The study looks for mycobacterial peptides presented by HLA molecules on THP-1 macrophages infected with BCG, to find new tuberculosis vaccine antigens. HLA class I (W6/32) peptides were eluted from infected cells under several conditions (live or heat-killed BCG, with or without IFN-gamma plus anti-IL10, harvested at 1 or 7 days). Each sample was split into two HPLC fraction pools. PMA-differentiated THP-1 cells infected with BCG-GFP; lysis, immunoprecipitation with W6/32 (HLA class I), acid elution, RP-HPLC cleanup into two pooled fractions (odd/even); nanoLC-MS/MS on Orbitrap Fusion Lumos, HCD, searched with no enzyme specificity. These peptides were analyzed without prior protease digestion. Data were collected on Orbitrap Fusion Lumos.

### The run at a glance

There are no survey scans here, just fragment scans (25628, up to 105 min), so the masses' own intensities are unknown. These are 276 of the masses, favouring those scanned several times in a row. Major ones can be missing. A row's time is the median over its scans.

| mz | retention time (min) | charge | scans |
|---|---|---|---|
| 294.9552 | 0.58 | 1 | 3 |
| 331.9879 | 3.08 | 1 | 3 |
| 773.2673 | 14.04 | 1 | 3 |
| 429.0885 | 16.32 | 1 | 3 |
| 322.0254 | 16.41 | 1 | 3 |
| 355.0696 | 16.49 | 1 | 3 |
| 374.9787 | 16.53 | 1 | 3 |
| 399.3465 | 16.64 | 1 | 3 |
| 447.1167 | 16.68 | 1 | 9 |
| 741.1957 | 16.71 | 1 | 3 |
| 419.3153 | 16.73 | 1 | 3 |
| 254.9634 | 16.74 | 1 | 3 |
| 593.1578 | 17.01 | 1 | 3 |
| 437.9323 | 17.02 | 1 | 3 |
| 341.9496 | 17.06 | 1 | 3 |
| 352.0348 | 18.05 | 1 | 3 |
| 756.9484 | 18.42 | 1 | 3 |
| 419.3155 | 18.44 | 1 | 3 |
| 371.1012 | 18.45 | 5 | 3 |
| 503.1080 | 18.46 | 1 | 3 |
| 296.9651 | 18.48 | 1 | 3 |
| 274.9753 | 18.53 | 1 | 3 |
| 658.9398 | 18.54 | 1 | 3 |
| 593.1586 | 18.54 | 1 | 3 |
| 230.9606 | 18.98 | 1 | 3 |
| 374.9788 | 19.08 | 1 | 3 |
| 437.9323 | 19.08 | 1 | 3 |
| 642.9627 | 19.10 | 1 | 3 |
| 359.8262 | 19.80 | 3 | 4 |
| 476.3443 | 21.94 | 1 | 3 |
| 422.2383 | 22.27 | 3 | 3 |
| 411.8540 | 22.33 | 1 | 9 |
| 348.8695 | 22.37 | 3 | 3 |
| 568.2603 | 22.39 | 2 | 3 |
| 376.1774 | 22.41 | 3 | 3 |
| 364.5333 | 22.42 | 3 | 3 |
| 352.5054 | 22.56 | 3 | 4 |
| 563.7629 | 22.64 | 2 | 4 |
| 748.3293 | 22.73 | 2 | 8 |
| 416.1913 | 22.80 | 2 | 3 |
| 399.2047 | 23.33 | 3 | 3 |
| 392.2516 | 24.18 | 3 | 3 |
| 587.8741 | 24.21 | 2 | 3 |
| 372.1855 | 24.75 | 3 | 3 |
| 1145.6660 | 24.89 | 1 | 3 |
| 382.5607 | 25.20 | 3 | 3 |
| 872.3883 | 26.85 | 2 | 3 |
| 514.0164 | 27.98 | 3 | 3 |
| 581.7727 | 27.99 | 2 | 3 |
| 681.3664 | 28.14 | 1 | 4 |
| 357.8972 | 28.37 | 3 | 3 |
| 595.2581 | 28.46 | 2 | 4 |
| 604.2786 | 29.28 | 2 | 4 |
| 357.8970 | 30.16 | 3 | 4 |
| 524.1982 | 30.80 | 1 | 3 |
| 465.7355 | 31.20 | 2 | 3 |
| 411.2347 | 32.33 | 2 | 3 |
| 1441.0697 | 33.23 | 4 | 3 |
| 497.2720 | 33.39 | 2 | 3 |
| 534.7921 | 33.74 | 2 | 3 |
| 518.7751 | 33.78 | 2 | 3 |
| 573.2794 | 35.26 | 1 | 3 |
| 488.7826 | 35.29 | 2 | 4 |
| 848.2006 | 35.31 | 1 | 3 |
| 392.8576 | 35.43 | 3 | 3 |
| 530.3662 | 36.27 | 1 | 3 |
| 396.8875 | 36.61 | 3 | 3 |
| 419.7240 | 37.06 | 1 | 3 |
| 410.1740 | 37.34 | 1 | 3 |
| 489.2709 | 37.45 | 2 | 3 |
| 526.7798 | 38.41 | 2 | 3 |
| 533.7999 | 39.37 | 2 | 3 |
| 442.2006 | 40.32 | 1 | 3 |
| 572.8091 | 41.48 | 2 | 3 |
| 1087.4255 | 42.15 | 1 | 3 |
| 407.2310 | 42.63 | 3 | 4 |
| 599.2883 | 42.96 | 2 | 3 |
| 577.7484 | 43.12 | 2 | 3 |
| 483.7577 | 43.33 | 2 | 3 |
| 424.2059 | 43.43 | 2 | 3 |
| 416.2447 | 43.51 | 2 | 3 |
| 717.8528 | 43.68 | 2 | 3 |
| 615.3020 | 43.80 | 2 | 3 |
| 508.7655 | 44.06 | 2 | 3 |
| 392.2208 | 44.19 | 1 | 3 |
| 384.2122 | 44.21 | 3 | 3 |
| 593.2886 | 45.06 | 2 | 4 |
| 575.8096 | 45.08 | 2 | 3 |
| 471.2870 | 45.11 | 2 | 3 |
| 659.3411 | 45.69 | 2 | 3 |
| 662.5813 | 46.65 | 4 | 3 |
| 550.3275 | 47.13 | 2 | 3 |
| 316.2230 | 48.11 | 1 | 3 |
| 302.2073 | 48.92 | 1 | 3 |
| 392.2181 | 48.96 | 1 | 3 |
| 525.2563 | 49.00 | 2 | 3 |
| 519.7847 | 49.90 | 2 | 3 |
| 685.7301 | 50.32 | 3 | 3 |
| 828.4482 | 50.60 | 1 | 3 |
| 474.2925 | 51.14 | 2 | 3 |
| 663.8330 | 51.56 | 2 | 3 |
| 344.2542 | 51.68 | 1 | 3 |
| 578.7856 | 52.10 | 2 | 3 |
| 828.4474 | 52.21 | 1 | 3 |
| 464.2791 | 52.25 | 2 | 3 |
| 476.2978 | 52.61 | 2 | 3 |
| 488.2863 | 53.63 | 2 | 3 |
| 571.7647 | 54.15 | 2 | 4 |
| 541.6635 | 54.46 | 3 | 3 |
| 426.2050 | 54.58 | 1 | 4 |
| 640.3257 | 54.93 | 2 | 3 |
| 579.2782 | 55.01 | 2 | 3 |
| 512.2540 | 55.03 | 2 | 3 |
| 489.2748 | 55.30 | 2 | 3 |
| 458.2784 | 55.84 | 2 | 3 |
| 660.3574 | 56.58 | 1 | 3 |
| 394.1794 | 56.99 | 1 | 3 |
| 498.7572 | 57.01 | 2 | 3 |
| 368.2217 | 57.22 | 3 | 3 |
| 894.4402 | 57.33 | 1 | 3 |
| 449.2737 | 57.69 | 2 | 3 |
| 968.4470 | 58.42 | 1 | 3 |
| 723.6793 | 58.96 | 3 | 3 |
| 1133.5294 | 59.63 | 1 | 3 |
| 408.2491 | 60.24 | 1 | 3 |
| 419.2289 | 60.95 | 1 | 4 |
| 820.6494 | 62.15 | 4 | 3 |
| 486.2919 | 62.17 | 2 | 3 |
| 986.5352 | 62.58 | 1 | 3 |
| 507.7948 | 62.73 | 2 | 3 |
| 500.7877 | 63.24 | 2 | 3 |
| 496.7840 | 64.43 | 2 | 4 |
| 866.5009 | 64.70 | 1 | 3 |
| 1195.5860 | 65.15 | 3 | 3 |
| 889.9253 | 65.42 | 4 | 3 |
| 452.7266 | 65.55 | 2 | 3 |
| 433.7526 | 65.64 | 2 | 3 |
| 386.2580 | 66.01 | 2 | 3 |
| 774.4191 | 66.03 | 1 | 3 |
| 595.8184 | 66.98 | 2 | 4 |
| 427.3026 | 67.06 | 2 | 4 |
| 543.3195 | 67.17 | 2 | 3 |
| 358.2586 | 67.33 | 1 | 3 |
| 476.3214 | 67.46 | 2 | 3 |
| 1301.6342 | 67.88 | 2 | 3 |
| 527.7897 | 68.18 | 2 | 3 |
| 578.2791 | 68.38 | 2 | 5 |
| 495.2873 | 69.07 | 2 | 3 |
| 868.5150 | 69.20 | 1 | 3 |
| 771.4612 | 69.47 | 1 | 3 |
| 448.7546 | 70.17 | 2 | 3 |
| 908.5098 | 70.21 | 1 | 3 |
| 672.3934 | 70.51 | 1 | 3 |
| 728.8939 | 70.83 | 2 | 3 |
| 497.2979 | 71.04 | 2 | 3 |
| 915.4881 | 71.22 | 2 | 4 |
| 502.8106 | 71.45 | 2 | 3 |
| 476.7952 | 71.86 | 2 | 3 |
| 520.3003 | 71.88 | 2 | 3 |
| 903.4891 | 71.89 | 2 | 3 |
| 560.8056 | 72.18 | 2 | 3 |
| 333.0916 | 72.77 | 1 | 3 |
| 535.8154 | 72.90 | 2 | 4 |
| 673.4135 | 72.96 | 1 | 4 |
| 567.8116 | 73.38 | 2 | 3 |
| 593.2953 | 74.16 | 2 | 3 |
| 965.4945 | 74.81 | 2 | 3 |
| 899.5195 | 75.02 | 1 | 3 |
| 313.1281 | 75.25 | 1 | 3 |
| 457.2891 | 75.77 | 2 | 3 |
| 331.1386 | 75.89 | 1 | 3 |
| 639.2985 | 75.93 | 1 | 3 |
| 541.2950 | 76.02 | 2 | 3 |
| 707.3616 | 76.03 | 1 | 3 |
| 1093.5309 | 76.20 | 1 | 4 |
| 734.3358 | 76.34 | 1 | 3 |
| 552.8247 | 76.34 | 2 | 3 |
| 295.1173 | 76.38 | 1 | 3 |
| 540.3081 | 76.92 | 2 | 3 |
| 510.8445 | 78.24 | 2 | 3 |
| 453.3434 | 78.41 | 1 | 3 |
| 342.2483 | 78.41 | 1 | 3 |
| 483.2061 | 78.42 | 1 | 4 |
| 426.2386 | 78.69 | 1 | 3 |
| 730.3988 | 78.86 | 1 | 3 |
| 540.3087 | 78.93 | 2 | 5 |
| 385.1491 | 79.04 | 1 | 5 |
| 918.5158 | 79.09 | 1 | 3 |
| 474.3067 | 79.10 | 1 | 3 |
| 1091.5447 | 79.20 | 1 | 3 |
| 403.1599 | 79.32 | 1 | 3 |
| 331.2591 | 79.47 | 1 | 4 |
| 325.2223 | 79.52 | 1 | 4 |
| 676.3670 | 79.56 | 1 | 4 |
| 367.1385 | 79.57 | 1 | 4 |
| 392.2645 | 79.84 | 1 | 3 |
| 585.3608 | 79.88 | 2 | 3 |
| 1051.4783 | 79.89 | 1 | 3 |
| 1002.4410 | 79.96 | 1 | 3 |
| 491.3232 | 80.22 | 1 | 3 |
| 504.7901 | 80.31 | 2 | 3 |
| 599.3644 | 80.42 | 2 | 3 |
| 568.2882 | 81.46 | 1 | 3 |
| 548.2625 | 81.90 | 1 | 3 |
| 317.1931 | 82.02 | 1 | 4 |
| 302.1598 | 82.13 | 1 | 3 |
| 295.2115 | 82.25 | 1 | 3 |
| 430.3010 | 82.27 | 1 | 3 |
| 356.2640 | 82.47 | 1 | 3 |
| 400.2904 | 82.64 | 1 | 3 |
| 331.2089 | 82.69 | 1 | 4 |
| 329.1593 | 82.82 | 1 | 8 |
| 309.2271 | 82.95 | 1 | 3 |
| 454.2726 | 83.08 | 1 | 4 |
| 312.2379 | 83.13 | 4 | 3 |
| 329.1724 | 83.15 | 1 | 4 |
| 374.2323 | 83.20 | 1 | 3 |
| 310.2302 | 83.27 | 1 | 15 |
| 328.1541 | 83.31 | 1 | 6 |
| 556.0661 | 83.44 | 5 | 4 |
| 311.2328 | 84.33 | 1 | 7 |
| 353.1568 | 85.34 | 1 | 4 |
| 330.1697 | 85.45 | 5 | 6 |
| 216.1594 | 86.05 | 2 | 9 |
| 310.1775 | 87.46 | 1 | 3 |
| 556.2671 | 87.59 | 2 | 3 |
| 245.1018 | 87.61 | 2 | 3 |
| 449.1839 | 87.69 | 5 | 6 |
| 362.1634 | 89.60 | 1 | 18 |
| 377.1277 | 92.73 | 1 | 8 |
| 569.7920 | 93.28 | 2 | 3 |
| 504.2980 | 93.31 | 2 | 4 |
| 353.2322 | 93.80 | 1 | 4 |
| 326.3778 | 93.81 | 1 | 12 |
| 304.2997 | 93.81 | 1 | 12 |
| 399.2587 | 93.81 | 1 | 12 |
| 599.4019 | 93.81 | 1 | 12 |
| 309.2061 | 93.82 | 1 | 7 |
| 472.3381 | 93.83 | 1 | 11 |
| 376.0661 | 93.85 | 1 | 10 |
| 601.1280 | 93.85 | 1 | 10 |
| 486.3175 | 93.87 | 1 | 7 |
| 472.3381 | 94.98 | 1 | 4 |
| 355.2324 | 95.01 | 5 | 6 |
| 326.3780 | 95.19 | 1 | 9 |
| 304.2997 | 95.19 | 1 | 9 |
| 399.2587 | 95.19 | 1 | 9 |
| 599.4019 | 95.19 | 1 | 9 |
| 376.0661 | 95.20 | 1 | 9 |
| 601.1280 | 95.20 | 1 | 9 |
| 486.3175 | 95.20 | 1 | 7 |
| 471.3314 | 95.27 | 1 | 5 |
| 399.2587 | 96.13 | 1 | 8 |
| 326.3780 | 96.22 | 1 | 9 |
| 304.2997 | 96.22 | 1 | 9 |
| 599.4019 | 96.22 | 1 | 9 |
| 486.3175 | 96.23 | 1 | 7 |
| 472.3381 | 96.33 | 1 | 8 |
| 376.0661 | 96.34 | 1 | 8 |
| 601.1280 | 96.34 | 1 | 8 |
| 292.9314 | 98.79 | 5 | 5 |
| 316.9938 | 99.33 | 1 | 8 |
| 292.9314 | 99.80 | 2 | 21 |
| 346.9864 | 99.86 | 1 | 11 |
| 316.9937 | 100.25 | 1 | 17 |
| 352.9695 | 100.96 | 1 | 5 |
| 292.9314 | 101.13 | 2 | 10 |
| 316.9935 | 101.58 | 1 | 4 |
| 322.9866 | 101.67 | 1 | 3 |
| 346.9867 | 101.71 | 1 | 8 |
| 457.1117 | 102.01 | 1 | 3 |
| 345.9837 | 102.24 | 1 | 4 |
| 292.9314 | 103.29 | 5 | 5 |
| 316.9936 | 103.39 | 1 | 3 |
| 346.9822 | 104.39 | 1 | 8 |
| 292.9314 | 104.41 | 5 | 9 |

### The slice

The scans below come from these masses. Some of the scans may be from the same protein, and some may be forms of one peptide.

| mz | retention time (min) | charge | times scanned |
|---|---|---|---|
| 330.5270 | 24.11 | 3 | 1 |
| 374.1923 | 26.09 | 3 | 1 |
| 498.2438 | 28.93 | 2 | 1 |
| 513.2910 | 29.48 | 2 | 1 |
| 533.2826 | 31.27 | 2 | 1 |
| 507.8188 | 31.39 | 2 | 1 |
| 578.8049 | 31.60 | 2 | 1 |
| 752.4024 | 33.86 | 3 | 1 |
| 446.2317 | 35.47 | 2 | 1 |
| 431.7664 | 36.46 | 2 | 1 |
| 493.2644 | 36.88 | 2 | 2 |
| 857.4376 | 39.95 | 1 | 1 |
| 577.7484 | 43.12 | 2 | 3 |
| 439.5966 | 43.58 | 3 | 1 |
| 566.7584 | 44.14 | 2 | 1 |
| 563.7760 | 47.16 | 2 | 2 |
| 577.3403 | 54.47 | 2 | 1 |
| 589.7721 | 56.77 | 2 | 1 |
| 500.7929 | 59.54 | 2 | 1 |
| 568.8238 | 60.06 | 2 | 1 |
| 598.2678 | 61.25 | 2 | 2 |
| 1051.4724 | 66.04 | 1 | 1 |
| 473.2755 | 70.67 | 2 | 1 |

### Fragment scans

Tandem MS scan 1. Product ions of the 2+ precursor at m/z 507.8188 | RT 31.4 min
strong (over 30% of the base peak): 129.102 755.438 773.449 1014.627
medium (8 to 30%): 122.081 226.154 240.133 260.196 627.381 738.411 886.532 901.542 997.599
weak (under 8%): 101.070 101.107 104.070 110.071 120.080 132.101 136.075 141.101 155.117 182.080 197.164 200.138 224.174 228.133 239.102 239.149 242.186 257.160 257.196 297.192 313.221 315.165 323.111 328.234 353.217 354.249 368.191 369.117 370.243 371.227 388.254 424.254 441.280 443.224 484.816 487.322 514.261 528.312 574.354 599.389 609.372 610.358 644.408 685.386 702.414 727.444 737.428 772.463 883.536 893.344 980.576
Assignments: 101.07 immonium Q | 101.11 a1 | 132.10 y1 | 224.17 b2-H2O | 242.19 b2 | 260.20 y2 | 313.22 b3 | 315.17 internal QSV | 370.24 y3-H2O | 371.23 y3-NH3 | 388.25 y3 | 424.25 b4-NH3 | 441.28 b4 | 443.22 internal QSVQ | 487.32 y4 | 528.31 b5 | 574.35 y5 | 599.39 a6 | 609.37 b6-H2O | 610.36 b6-NH3 | 627.38 b6 | 685.39 y6-NH3 | 702.41 y6 | 727.44 a7 | 737.43 b7-H2O | 738.41 b7-NH3 | 755.44 b7 | 773.45 y7 | 883.54 b8 | 886.53 y8 | 1014.63 parent
Plausible peptides:
  KLAQSVQKL (99%)
Source protein: Hypoxia up-regulated protein 1 (HYOU1, Q9Y4L1, Homo sapiens)

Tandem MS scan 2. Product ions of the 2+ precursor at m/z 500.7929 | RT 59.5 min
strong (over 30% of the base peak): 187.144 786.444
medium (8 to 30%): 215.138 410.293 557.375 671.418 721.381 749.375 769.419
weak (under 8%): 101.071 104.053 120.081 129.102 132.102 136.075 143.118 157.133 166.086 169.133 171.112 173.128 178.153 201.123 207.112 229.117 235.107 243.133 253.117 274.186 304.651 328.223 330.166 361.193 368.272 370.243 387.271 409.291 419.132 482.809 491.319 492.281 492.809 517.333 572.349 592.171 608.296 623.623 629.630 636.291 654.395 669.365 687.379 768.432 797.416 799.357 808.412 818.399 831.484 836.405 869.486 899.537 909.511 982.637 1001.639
Assignments: 143.12 internal GI-CO | 171.11 internal GI | 187.14 a2 | 201.12 internal LD-CO | 215.14 b2 | 229.12 internal LD | 274.19 y2 | 330.17 b3 | 370.24 y3-NH3 | 387.27 y3 | 492.28 parent-NH3^2 | 557.38 y5 | 654.40 y6-NH3 | 671.42 y6 | 768.43 y7-H2O | 769.42 y7-NH3 | 786.44 y7
Plausible peptides:
  TLDNGIIRV (99%)
Source protein: Alpha-mannosidase 2C1 (MAN2C1, Q9NTJ4, Homo sapiens)

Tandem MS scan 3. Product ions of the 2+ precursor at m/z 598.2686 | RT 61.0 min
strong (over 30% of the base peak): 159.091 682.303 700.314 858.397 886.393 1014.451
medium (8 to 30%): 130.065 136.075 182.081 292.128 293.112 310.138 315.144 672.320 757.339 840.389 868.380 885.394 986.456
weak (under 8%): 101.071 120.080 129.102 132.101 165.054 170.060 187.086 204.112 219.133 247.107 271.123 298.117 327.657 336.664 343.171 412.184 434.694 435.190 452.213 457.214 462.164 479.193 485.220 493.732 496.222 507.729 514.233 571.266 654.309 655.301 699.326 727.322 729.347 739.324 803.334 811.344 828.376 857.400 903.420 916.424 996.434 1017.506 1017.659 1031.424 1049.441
Assignments: 101.07 immonium Q | 136.08 immonium Y | 159.09 immonium W | 182.08 y1 | 292.13 y2-H2O | 293.11 y2-NH3 | 310.14 y2 | 315.14 internal WQ | 343.17 b3 | 434.69 b7-H2O^2 | 435.19 b7-NH3^2 | 457.21 b4 | 479.19 y3-NH3 | 496.22 y3 | 507.73 b8^2 | 514.23 b5 | 672.32 a6 | 700.31 b6 | 739.32 y5 | 858.40 a7 | 868.38 b7-H2O | 886.39 b7 | 986.46 a8 | 996.43 b8-H2O | 1014.45 b8
Plausible peptides:
  EGRNGWWQY (99%)
Source protein: E3 ubiquitin-protein ligase RNF146 (RNF146, Q9NTX7, Homo sapiens)

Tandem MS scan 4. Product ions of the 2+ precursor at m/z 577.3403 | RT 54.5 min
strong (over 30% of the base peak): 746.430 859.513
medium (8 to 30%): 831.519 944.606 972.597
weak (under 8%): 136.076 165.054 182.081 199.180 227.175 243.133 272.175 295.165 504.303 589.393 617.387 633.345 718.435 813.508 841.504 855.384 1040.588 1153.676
Assignments: 136.08 immonium Y | 182.08 y1 | 199.18 internal II-CO | 227.18 internal II | 243.13 internal LE | 295.17 y2 | 504.30 b4 | 589.39 a5 | 617.39 b5 | 633.35 internal PRHLE | 718.44 a6 | 746.43 b6 | 831.52 a7 | 841.50 b7-H2O | 859.51 b7 | 944.61 a8 | 972.60 b8 | 1040.59 y8 | 1153.68 parent
Plausible peptides:
  LPRHLEIIY (99%)
Source protein: Glycogen phosphorylase, liver form (PYGL, P06737, Homo sapiens) (or a close relative)

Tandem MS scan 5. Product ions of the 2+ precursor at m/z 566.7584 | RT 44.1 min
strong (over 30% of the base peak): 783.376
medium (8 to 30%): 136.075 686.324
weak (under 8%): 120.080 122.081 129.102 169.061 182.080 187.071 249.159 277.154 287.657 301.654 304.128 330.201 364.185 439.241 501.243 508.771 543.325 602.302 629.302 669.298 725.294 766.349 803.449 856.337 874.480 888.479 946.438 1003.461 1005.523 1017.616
Assignments: 136.08 immonium Y | 169.06 b2-H2O | 182.08 y1 | 187.07 b2 | 439.24 internal PGQR | 501.24 y3 | 602.30 internal PGQRY | 629.30 y4 | 669.30 y5-NH3 | 686.32 y5 | 766.35 y6-NH3 | 783.38 y6 | 946.44 y7 | 1003.46 y8
Plausible peptides:
  EGYPGQRYY (99%)
Source protein: Serine hydroxymethyltransferase, cytosolic (SHMT1, P34896, Homo sapiens)

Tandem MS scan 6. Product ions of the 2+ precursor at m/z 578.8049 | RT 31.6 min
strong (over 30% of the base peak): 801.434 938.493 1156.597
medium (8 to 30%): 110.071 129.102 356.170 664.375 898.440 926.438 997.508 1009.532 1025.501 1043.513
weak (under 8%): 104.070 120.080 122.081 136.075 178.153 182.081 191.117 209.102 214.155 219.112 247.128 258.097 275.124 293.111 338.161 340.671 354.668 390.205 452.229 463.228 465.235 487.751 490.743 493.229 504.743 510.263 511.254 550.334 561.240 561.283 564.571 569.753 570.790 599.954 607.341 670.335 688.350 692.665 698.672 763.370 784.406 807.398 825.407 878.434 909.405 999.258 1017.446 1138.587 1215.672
Assignments: 110.07 immonium H | 120.08 immonium F | 136.08 immonium Y | 191.12 a2 | 209.10 internal AH | 219.11 b2 | 247.13 internal HH-CO | 275.12 internal HH | 338.16 b3-H2O | 356.17 b3 | 465.24 a4 | 493.23 b4 | 504.74 b8-NH3^2 | 550.33 y4 | 664.38 y5 | 763.37 b6 | 784.41 y6-NH3 | 801.43 y6 | 898.44 a7 | 909.41 b7-NH3 | 926.44 b7 | 938.49 y7 | 997.51 a8 | 1009.53 y8 | 1025.50 b8 | 1156.60 parent
Plausible peptides:
  FAHHNRYVL (99%)
Source protein: Tyrosine-protein kinase Fes/Fps (FES, P07332, Homo sapiens)

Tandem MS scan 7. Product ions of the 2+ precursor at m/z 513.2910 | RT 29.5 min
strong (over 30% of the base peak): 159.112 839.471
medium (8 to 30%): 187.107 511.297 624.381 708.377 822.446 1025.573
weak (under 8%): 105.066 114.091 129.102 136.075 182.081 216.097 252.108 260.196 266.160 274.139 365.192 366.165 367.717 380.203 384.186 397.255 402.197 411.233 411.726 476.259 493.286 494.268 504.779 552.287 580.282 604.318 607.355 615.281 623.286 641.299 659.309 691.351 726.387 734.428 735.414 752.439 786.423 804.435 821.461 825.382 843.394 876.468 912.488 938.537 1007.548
Assignments: 114.09 y1-H2O | 159.11 a2 | 187.11 b2 | 216.10 internal SQ | 252.11 internal NH | 260.20 y2 | 266.16 internal HK | 274.14 b3 | 365.19 internal INH | 380.20 internal NHK | 384.19 b4-H2O | 397.26 y3 | 402.20 b4 | 411.23 y7-H2O^2 | 411.73 y7-NH3^2 | 493.29 y4-H2O | 494.27 y4-NH3 | 504.78 parent-NH3^2 | 511.30 y4 | 607.36 y5-NH3 | 624.38 y5 | 735.41 y6-NH3 | 752.44 y6 | 821.46 y7-H2O | 822.45 y7-NH3 | 839.47 y7 | 876.47 b8-H2O | 938.54 y8 | 1025.57 parent
Plausible peptides:
  SVSQINHKL (99%)
Source protein: Golgi-associated PDZ and coiled-coil motif-containing protein (GOPC, Q9HD26, Homo sapiens)

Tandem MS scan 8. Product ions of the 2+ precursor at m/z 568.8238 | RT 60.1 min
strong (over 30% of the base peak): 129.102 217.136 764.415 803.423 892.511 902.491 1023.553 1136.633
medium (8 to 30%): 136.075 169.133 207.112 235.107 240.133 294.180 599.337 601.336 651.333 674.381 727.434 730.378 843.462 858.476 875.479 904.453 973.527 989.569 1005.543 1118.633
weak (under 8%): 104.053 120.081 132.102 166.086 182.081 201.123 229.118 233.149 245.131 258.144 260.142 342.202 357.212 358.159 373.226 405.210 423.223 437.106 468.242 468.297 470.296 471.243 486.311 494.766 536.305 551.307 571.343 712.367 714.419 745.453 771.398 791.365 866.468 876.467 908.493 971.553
Assignments: 104.05 immonium M | 120.08 immonium F | 166.09 y1 | 201.12 internal ID-CO | 217.14 a2 | 229.12 internal ID | 240.13 internal EK-H2O | 245.13 b2 | 258.14 internal EK | 260.14 y4-NH3^2 | 294.18 y2 | 342.20 internal IDI | 357.21 internal KID | 358.16 internal DIE | 373.23 b3 | 405.21 y3-H2O | 423.22 y3 | 468.30 b4-H2O | 470.30 internal KIDI | 471.24 internal IDIE | 486.31 b4 | 536.31 y4 | 601.34 b5 | 651.33 y5 | 714.42 b6 | 764.42 y6 | 843.46 b7 | 875.48 y7-NH3 | 892.51 y7 | 971.55 b8 | 1005.54 y8-H2O | 1023.55 y8 | 1136.63 parent
Plausible peptides:
  IMKIDIEKF (99%)
Source protein: Transcription elongation factor SPT6 (SUPT6H, Q7KZ85, Homo sapiens)
Probably mixed in: YAVEGRDLTL, 2+, precursor 568.80. Ions: 132.10 y1 | 233.15 y2 | 235.11 b2 | 674.38 y6 | 791.37 b7 | 803.42 y7 | 902.49 y8 | 904.45 b8 | 973.53 y9

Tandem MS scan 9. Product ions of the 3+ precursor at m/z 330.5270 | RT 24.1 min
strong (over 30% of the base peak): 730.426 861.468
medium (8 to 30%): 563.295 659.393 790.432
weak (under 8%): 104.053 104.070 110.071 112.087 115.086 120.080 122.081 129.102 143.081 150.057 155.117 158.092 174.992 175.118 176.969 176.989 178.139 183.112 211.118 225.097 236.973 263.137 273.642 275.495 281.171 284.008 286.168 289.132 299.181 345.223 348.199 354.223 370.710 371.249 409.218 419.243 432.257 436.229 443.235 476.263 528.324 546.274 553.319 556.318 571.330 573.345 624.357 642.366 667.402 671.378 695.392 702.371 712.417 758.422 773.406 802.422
Assignments: 104.05 immonium M | 112.09 immonium R-NH3 | 150.06 y1 | 183.11 b2-NH3 | 286.17 b6^2 | 289.13 y2-NH3 | 299.18 internal AAR | 419.24 y3 | 476.26 y4 | 553.32 b6-H2O | 563.30 y5 | 571.33 b6 | 702.37 y6-NH3 | 773.41 y7-NH3 | 790.43 y7 | 861.47 y8
Plausible peptides:
  KAARSGLRM (99%)
Source protein: Adenylosuccinate synthetase isozyme 2 (ADSS2, P30520, Homo sapiens)

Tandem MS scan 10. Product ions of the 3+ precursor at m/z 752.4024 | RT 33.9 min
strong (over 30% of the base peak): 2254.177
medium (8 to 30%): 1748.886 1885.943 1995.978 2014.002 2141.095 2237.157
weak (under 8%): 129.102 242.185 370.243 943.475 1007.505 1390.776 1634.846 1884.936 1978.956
Assignments: 242.19 b2 | 370.24 b3 | 943.48 y15^2 | 1007.51 y16^2 | 1390.78 y11 | 1634.85 y13 | 1748.89 y14 | 1885.94 y15 | 1995.98 y16-H2O | 2014.00 y16
Plausible peptides:
  IKQHNEDILEYKRRNGLE (90%)
Source protein: NADH dehydrogenase [ubiquinone] 1 subunit C1, mitochondrial (NDUFC1, O43677, Homo sapiens)

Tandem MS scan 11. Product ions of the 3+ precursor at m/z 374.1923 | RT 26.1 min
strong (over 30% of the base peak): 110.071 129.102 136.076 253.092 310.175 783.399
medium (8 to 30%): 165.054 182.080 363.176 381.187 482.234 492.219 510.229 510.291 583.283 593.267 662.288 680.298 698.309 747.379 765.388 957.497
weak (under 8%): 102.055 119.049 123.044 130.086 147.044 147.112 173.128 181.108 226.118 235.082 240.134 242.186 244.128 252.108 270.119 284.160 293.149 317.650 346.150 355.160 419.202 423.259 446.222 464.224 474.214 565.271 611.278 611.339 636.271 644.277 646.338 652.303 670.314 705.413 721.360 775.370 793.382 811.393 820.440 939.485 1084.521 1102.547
Assignments: 102.06 immonium E | 110.07 immonium H | 136.08 immonium Y | 182.08 y1 | 235.08 b2-H2O | 242.19 internal IK | 244.13 internal DK | 253.09 b2 | 293.15 y2-NH3 | 310.18 y2 | 363.18 b3-H2O | 381.19 b3 | 423.26 y3 | 446.22 internal KETS | 482.23 a4 | 492.22 b4-H2O | 510.23 b4 | 510.29 y4 | 583.28 a5 | 593.27 b5-H2O | 611.28 b5 | 611.34 y5 | 670.31 a6 | 680.30 b6-H2O | 698.31 b6 | 783.40 a7 | 793.38 b7-H2O | 811.39 b7 | 939.49 b8
Plausible peptides:
  HDKETSIKY (99%)
Source protein: Folliculin (FLCN, Q8NFG4, Homo sapiens)

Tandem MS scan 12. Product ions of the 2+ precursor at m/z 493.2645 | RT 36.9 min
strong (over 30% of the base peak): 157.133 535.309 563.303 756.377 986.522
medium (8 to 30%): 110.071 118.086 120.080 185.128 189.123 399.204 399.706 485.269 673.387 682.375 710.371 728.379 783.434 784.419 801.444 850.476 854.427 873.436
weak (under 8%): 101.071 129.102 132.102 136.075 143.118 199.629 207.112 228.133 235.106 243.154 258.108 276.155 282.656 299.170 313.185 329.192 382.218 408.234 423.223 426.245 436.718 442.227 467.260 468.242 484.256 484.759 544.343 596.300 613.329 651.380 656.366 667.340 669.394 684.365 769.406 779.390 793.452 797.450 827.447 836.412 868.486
Assignments: 110.07 immonium H | 120.08 immonium F | 132.10 y1 | 189.12 y2 | 276.16 y3 | 329.19 b3 | 399.20 b7^2 | 408.23 b4-H2O | 423.22 y4 | 426.25 b4 | 484.26 parent-H2O^2 | 535.31 a5 | 563.30 b5 | 682.38 a6 | 710.37 b6 | 779.39 b7-H2O | 836.41 b8-H2O | 854.43 b8
Plausible peptides:
  RATPHFSGL (99%)
Source protein: Elongation factor Tu, mitochondrial (TUFM, P49411, Homo sapiens)

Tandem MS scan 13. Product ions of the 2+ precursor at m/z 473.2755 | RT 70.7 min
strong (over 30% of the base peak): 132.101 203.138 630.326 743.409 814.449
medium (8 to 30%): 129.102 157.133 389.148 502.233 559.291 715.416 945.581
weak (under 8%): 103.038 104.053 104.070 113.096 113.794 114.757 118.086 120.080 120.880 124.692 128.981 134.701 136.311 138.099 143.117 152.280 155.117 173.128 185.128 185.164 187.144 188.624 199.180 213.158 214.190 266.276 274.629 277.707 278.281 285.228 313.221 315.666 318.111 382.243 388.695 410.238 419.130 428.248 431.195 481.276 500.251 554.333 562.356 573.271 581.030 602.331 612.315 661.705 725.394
Assignments: 104.05 immonium M | 132.10 y1 | 185.13 y2-H2O | 203.14 y2 | 214.19 a2 | 285.23 a3 | 313.22 b3 | 315.67 b6^2 | 318.11 internal ADM | 389.15 internal ADMA | 410.24 b4-H2O | 428.25 b4 | 431.20 internal LADM | 559.29 b5 | 602.33 a6 | 612.32 b6-H2O | 630.33 b6 | 715.42 a7 | 725.39 b7-H2O | 743.41 b7 | 814.45 b8
Plausible peptides:
  KLADMALAL (99%)
Source protein: Short-chain specific acyl-CoA dehydrogenase, mitochondrial (ACADS, P16219, Homo sapiens)

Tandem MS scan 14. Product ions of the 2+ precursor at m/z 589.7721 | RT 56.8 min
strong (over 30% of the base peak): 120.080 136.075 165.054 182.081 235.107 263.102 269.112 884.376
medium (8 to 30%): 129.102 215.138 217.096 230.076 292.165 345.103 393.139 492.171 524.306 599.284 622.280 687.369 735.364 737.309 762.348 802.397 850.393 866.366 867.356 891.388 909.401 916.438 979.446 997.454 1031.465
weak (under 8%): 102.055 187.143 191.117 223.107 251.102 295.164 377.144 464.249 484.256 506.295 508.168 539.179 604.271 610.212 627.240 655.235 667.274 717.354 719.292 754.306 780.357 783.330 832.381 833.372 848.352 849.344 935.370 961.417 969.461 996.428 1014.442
Assignments: 120.08 immonium F | 136.08 immonium Y | 182.08 y1 | 187.14 internal TL-CO | 215.14 internal TL | 230.08 internal DN | 235.11 a2 | 263.10 b2 | 292.17 internal YK | 295.16 y2 | 345.10 internal DND | 377.14 b3 | 393.14 internal NDY | 492.17 b4 | 506.30 y4-H2O | 508.17 internal DNDY | 524.31 y4 | 627.24 a5 | 655.24 b5 | 687.37 y5 | 783.33 b6 | 802.40 y6 | 866.37 b7-H2O | 867.36 b7-NH3 | 884.38 b7 | 916.44 y7 | 969.46 a8 | 979.45 b8-H2O | 997.45 b8 | 1014.44 y8-NH3 | 1031.47 y8
Plausible peptides:
  FDNDYKTLY (99%)
Source protein: Isoleucine--tRNA ligase, cytoplasmic (IARS1, P41252, Homo sapiens)

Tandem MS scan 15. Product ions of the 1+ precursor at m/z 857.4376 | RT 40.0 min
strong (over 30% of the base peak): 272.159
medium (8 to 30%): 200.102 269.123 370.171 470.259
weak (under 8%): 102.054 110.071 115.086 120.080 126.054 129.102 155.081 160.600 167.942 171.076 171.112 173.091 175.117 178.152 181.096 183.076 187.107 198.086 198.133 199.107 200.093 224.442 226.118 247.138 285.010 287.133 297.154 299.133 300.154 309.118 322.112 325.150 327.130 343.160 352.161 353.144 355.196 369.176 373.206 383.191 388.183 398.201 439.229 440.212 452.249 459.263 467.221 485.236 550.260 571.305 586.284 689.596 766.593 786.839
Assignments: 155.08 internal PG | 171.11 internal TP-CO | 181.10 internal TP-H2O | 199.11 internal TP | 200.10 b2 | 272.16 y3 | 287.13 b3 | 300.15 internal TPT | 355.20 y4-H2O | 370.17 b4-H2O | 373.21 y4 | 388.18 b4 | 452.25 y5-H2O | 467.22 b5-H2O | 470.26 y5 | 485.24 b5 | 571.31 y6 | 586.28 b6
Plausible peptides:
  AQSTPTPGV (99%)
Source protein: Protein PRRC2A (PRRC2A, P48634, Homo sapiens)

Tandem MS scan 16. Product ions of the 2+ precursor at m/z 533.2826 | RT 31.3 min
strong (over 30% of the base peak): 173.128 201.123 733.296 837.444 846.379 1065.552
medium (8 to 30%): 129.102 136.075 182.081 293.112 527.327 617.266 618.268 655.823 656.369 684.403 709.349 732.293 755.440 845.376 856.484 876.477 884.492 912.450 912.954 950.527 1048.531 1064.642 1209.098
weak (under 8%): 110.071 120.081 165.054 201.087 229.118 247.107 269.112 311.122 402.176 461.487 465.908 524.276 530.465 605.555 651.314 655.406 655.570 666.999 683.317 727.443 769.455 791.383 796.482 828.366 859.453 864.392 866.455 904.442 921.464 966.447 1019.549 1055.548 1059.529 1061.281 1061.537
Assignments: 136.08 immonium Y | 182.08 y1 | 201.12 a2 | 229.12 b2 | 293.11 y2-H2O | 311.12 y2 | 524.28 parent-H2O^2 | 684.40 b6 | 709.35 y6 | 727.44 a7 | 755.44 b7 | 837.44 y7 | 950.53 y8 | 1065.55 parent
Plausible peptides:
  DLKKQAAEY (99%)
Source protein: Phosphatidylinositol 3-kinase regulatory subunit alpha (PIK3R1, P27986, Homo sapiens)

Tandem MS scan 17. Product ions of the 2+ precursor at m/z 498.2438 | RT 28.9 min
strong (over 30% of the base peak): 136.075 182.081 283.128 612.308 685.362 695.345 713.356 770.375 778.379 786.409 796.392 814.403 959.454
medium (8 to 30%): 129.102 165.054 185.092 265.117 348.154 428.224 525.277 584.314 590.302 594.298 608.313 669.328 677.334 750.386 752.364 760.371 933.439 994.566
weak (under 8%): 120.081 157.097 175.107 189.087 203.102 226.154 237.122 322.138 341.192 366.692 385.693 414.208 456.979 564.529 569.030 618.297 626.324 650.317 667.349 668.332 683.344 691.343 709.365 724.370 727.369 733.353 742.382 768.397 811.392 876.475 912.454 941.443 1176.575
Assignments: 136.08 immonium Y | 157.10 a2 | 175.11 internal TT-CO | 182.08 y1 | 185.09 b2 | 189.09 internal ST | 203.10 internal TT | 265.12 y2-H2O | 283.13 y2 | 341.19 b3 | 428.22 b4 | 525.28 b5 | 584.31 a6 | 594.30 b6-H2O | 612.31 b6 | 626.32 internal PRSPST | 685.36 a7 | 695.35 b7-H2O | 713.36 b7 | 786.41 a8 | 796.39 b8-H2O | 811.39 y7 | 814.40 b8
Plausible peptides:
  SPRSPSTTY (99%)
Source protein: Chromatin assembly factor 1 subunit A (CHAF1A, Q13111, Homo sapiens)

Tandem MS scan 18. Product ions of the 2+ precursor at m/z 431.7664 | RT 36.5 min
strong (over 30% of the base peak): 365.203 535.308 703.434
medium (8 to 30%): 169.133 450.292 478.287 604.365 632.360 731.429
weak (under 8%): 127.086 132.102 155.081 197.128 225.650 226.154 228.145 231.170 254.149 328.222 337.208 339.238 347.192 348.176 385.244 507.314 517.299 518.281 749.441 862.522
Assignments: 127.09 internal GP-CO | 132.10 y1 | 155.08 internal GP | 169.13 internal PV-CO | 197.13 internal PV | 228.15 b2 | 231.17 y2 | 254.15 internal GPV | 328.22 y3 | 337.21 a3 | 347.19 b3-H2O | 348.18 b3-NH3 | 365.20 b3 | 385.24 y4 | 450.29 a4 | 478.29 b4 | 507.31 a5 | 517.30 b5-H2O | 518.28 b5-NH3 | 535.31 b5 | 604.37 a6 | 632.36 b6 | 703.43 a7 | 731.43 b7 | 862.52 parent
Plausible peptides:
  RAHIGPVL (99%)
Source protein: Striatin-3 (STRN3, Q13033, Homo sapiens)

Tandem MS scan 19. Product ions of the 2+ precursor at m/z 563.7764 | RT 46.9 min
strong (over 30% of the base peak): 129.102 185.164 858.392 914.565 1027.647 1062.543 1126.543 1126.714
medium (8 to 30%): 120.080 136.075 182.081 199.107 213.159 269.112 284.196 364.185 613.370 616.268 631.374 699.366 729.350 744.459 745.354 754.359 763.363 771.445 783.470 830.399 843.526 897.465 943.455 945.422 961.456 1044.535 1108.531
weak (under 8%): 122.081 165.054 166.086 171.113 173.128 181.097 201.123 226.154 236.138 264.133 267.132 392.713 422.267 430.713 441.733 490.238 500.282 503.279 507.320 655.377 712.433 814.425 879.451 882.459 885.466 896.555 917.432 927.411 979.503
Assignments: 120.08 immonium F | 166.09 y1 | 181.10 b2-CH4SO | 267.13 y2 | 364.19 y3 | 430.71 b7^2 | 441.73 y7^2 | 699.37 b6-CH4SO | 745.35 b6-H2O | 754.36 y6 | 763.36 b6 | 882.46 y7 | 897.47 b8-CH4SO | 943.46 b8-H2O | 961.46 b8 | 979.50 y8 | 1126.54 parent
Plausible peptides:
  M[+15.9949]PKMKMPTF (90%)
Source protein: Neuroblast differentiation-associated protein AHNAK (AHNAK, Q09666, Homo sapiens)

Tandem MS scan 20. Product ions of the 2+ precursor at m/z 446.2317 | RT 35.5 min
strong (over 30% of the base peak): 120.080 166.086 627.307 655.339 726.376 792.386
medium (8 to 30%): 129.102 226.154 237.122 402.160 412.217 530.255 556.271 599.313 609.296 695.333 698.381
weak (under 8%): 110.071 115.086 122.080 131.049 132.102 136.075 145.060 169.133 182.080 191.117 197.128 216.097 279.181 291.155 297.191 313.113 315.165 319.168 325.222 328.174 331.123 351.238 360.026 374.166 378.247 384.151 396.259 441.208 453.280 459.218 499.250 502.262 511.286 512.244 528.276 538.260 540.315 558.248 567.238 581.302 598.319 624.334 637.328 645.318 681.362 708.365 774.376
Assignments: 120.08 immonium F | 145.06 internal SG | 166.09 y1 | 169.13 a2 | 197.13 b2 | 216.10 internal SGA | 226.15 internal PK | 237.12 y2 | 297.19 internal PKA | 315.17 internal KAD | 319.17 b7-H2O^2 | 325.22 b3 | 328.17 b7^2 | 331.12 internal ADSG | 378.25 b4-H2O | 396.26 b4 | 412.22 internal PKAD | 499.25 internal PKADS | 511.29 b5 | 556.27 internal PKADSG | 567.24 y6 | 598.32 b6 | 637.33 b7-H2O | 655.34 b7 | 695.33 y7 | 698.38 a8 | 708.37 b8-H2O | 726.38 b8 | 774.38 y8-H2O | 792.39 y8
Plausible peptides:
  VPKADSGAF (99%)
Source protein: Integral membrane protein DGCR2/IDD (DGCR2, P98153, Homo sapiens)

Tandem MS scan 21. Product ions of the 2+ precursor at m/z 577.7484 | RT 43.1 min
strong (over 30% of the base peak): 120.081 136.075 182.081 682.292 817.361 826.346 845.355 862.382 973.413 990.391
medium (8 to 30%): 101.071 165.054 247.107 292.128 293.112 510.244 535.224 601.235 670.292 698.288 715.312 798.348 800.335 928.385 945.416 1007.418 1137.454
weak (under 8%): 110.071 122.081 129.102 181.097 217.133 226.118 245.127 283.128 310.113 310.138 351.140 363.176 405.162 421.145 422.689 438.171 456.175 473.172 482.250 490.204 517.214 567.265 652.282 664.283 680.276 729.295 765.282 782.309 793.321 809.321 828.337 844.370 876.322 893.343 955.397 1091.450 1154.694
Assignments: 101.07 immonium Q | 110.07 immonium H | 120.08 immonium F | 136.08 immonium Y | 182.08 y1 | 217.13 a2 | 226.12 internal PQ | 245.13 b2 | 292.13 y2-H2O | 293.11 y2-NH3 | 310.11 internal HGD | 310.14 y2 | 363.18 internal PQH | 438.17 internal QHGD | 456.18 y3-NH3 | 482.25 a4 | 510.24 b4 | 535.22 internal PQHGD | 567.27 b5 | 664.28 b6-H2O | 682.29 b6 | 698.29 internal PQHGDY | 765.28 y6-NH3 | 782.31 y6 | 817.36 a7 | 845.36 b7 | 893.34 y7-NH3 | 945.42 a8 | 955.40 b8-H2O | 973.41 b8 | 990.39 y8-NH3 | 1007.42 y8
Plausible peptides:
  FPQHGDYQY (99%)
Source protein: Solute carrier family 35 member E1 (SLC35E1, Q96K37, Homo sapiens)

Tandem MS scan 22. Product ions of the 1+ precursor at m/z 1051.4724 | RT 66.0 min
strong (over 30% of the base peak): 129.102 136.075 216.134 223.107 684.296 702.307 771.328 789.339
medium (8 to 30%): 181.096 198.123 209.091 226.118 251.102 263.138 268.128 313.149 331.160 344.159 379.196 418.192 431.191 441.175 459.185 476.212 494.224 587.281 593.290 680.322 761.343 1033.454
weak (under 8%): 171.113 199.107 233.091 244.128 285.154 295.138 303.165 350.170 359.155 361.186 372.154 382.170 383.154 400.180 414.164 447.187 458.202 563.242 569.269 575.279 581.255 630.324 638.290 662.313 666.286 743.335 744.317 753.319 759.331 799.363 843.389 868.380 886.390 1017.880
Assignments: 136.08 immonium Y | 181.10 a2 | 198.12 internal SK-H2O | 209.09 b2 | 216.13 internal SK | 223.11 internal YS-CO | 233.09 internal YS-H2O | 244.13 internal KD | 251.10 internal YS | 263.14 y2 | 313.15 internal SKD-H2O | 331.16 internal SKD | 344.16 a3 | 350.17 y3 | 361.19 internal YSK-H2O | 372.15 b3 | 379.20 internal YSK | 418.19 internal SKDS | 431.19 a4 | 441.18 b4-H2O | 447.19 y4-H2O | 459.19 b4 | 494.22 internal YSKD | 569.27 b5-H2O | 575.28 y5-H2O | 587.28 b5 | 593.29 y5 | 662.31 y6-H2O | 680.32 y6 | 684.30 b6-H2O | 702.31 b6 | 761.34 a7 | 771.33 b7-H2O | 789.34 b7 | 843.39 y7 | 868.38 b8-H2O | 886.39 b8 | 1033.45 parent-H2O
Plausible peptides:
  [-17.0265]-QPYSKDSPF (99%)
Source protein: DNA repair protein XRCC1 (XRCC1, P18887, Homo sapiens)

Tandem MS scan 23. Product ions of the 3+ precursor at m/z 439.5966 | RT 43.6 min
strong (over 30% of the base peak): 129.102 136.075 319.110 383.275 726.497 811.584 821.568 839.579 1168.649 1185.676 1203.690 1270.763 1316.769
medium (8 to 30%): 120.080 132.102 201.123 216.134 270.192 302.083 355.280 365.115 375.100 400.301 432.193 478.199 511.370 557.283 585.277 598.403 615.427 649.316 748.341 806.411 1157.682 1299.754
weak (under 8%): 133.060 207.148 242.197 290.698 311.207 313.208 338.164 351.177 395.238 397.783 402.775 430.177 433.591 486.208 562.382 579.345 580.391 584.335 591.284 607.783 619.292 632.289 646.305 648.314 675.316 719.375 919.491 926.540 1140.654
Assignments: none made
Plausible peptides: none found

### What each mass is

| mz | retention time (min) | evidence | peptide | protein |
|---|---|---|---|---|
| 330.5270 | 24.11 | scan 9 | KAARSGLRM | ADSS2 |
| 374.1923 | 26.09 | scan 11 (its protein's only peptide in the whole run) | HDKETSIKY | FLCN (rests on one peptide) |
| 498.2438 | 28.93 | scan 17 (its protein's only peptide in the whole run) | SPRSPSTTY | CHAF1A (rests on one peptide) |
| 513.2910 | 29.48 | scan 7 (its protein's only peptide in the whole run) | SVSQINHKL | GOPC (rests on one peptide) |
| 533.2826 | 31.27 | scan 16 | DLKKQAAEY | PIK3R1 |
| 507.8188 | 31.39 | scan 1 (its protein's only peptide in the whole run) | KLAQSVQKL | HYOU1 (rests on one peptide) |
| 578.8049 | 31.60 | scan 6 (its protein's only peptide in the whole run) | FAHHNRYVL | FES (rests on one peptide) |
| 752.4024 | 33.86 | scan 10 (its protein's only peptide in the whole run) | IKQHNEDILEYKRRNGLE | NDUFC1 (rests on one peptide) |
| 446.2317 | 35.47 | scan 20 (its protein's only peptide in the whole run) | VPKADSGAF | DGCR2 (rests on one peptide) |
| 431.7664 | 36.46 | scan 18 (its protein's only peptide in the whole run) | RAHIGPVL | STRN3 (rests on one peptide) |
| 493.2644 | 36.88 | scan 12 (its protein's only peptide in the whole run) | RATPHFSGL | TUFM (rests on one peptide) |
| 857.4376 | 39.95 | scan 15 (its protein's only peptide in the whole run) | AQSTPTPGV | PRRC2A (rests on one peptide) |
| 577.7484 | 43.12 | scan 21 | FPQHGDYQY | SLC35E1 |
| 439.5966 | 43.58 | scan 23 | no label | - |
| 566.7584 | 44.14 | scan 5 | EGYPGQRYY | SHMT1 |
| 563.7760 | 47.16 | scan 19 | M[+15.9949]PKMKMPTF | AHNAK |
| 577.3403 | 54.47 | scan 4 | LPRHLEIIY | PYGL (or a close relative) |
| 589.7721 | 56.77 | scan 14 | FDNDYKTLY | IARS1 |
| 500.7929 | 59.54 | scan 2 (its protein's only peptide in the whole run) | TLDNGIIRV | MAN2C1 (rests on one peptide) |
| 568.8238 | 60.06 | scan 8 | IMKIDIEKF | SUPT6H |
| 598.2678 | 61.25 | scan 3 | EGRNGWWQY | RNF146 |
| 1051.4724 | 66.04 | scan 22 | [-17.0265]-QPYSKDSPF | XRCC1 |
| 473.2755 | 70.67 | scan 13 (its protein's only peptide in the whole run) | KLADMALAL | ACADS (rests on one peptide) |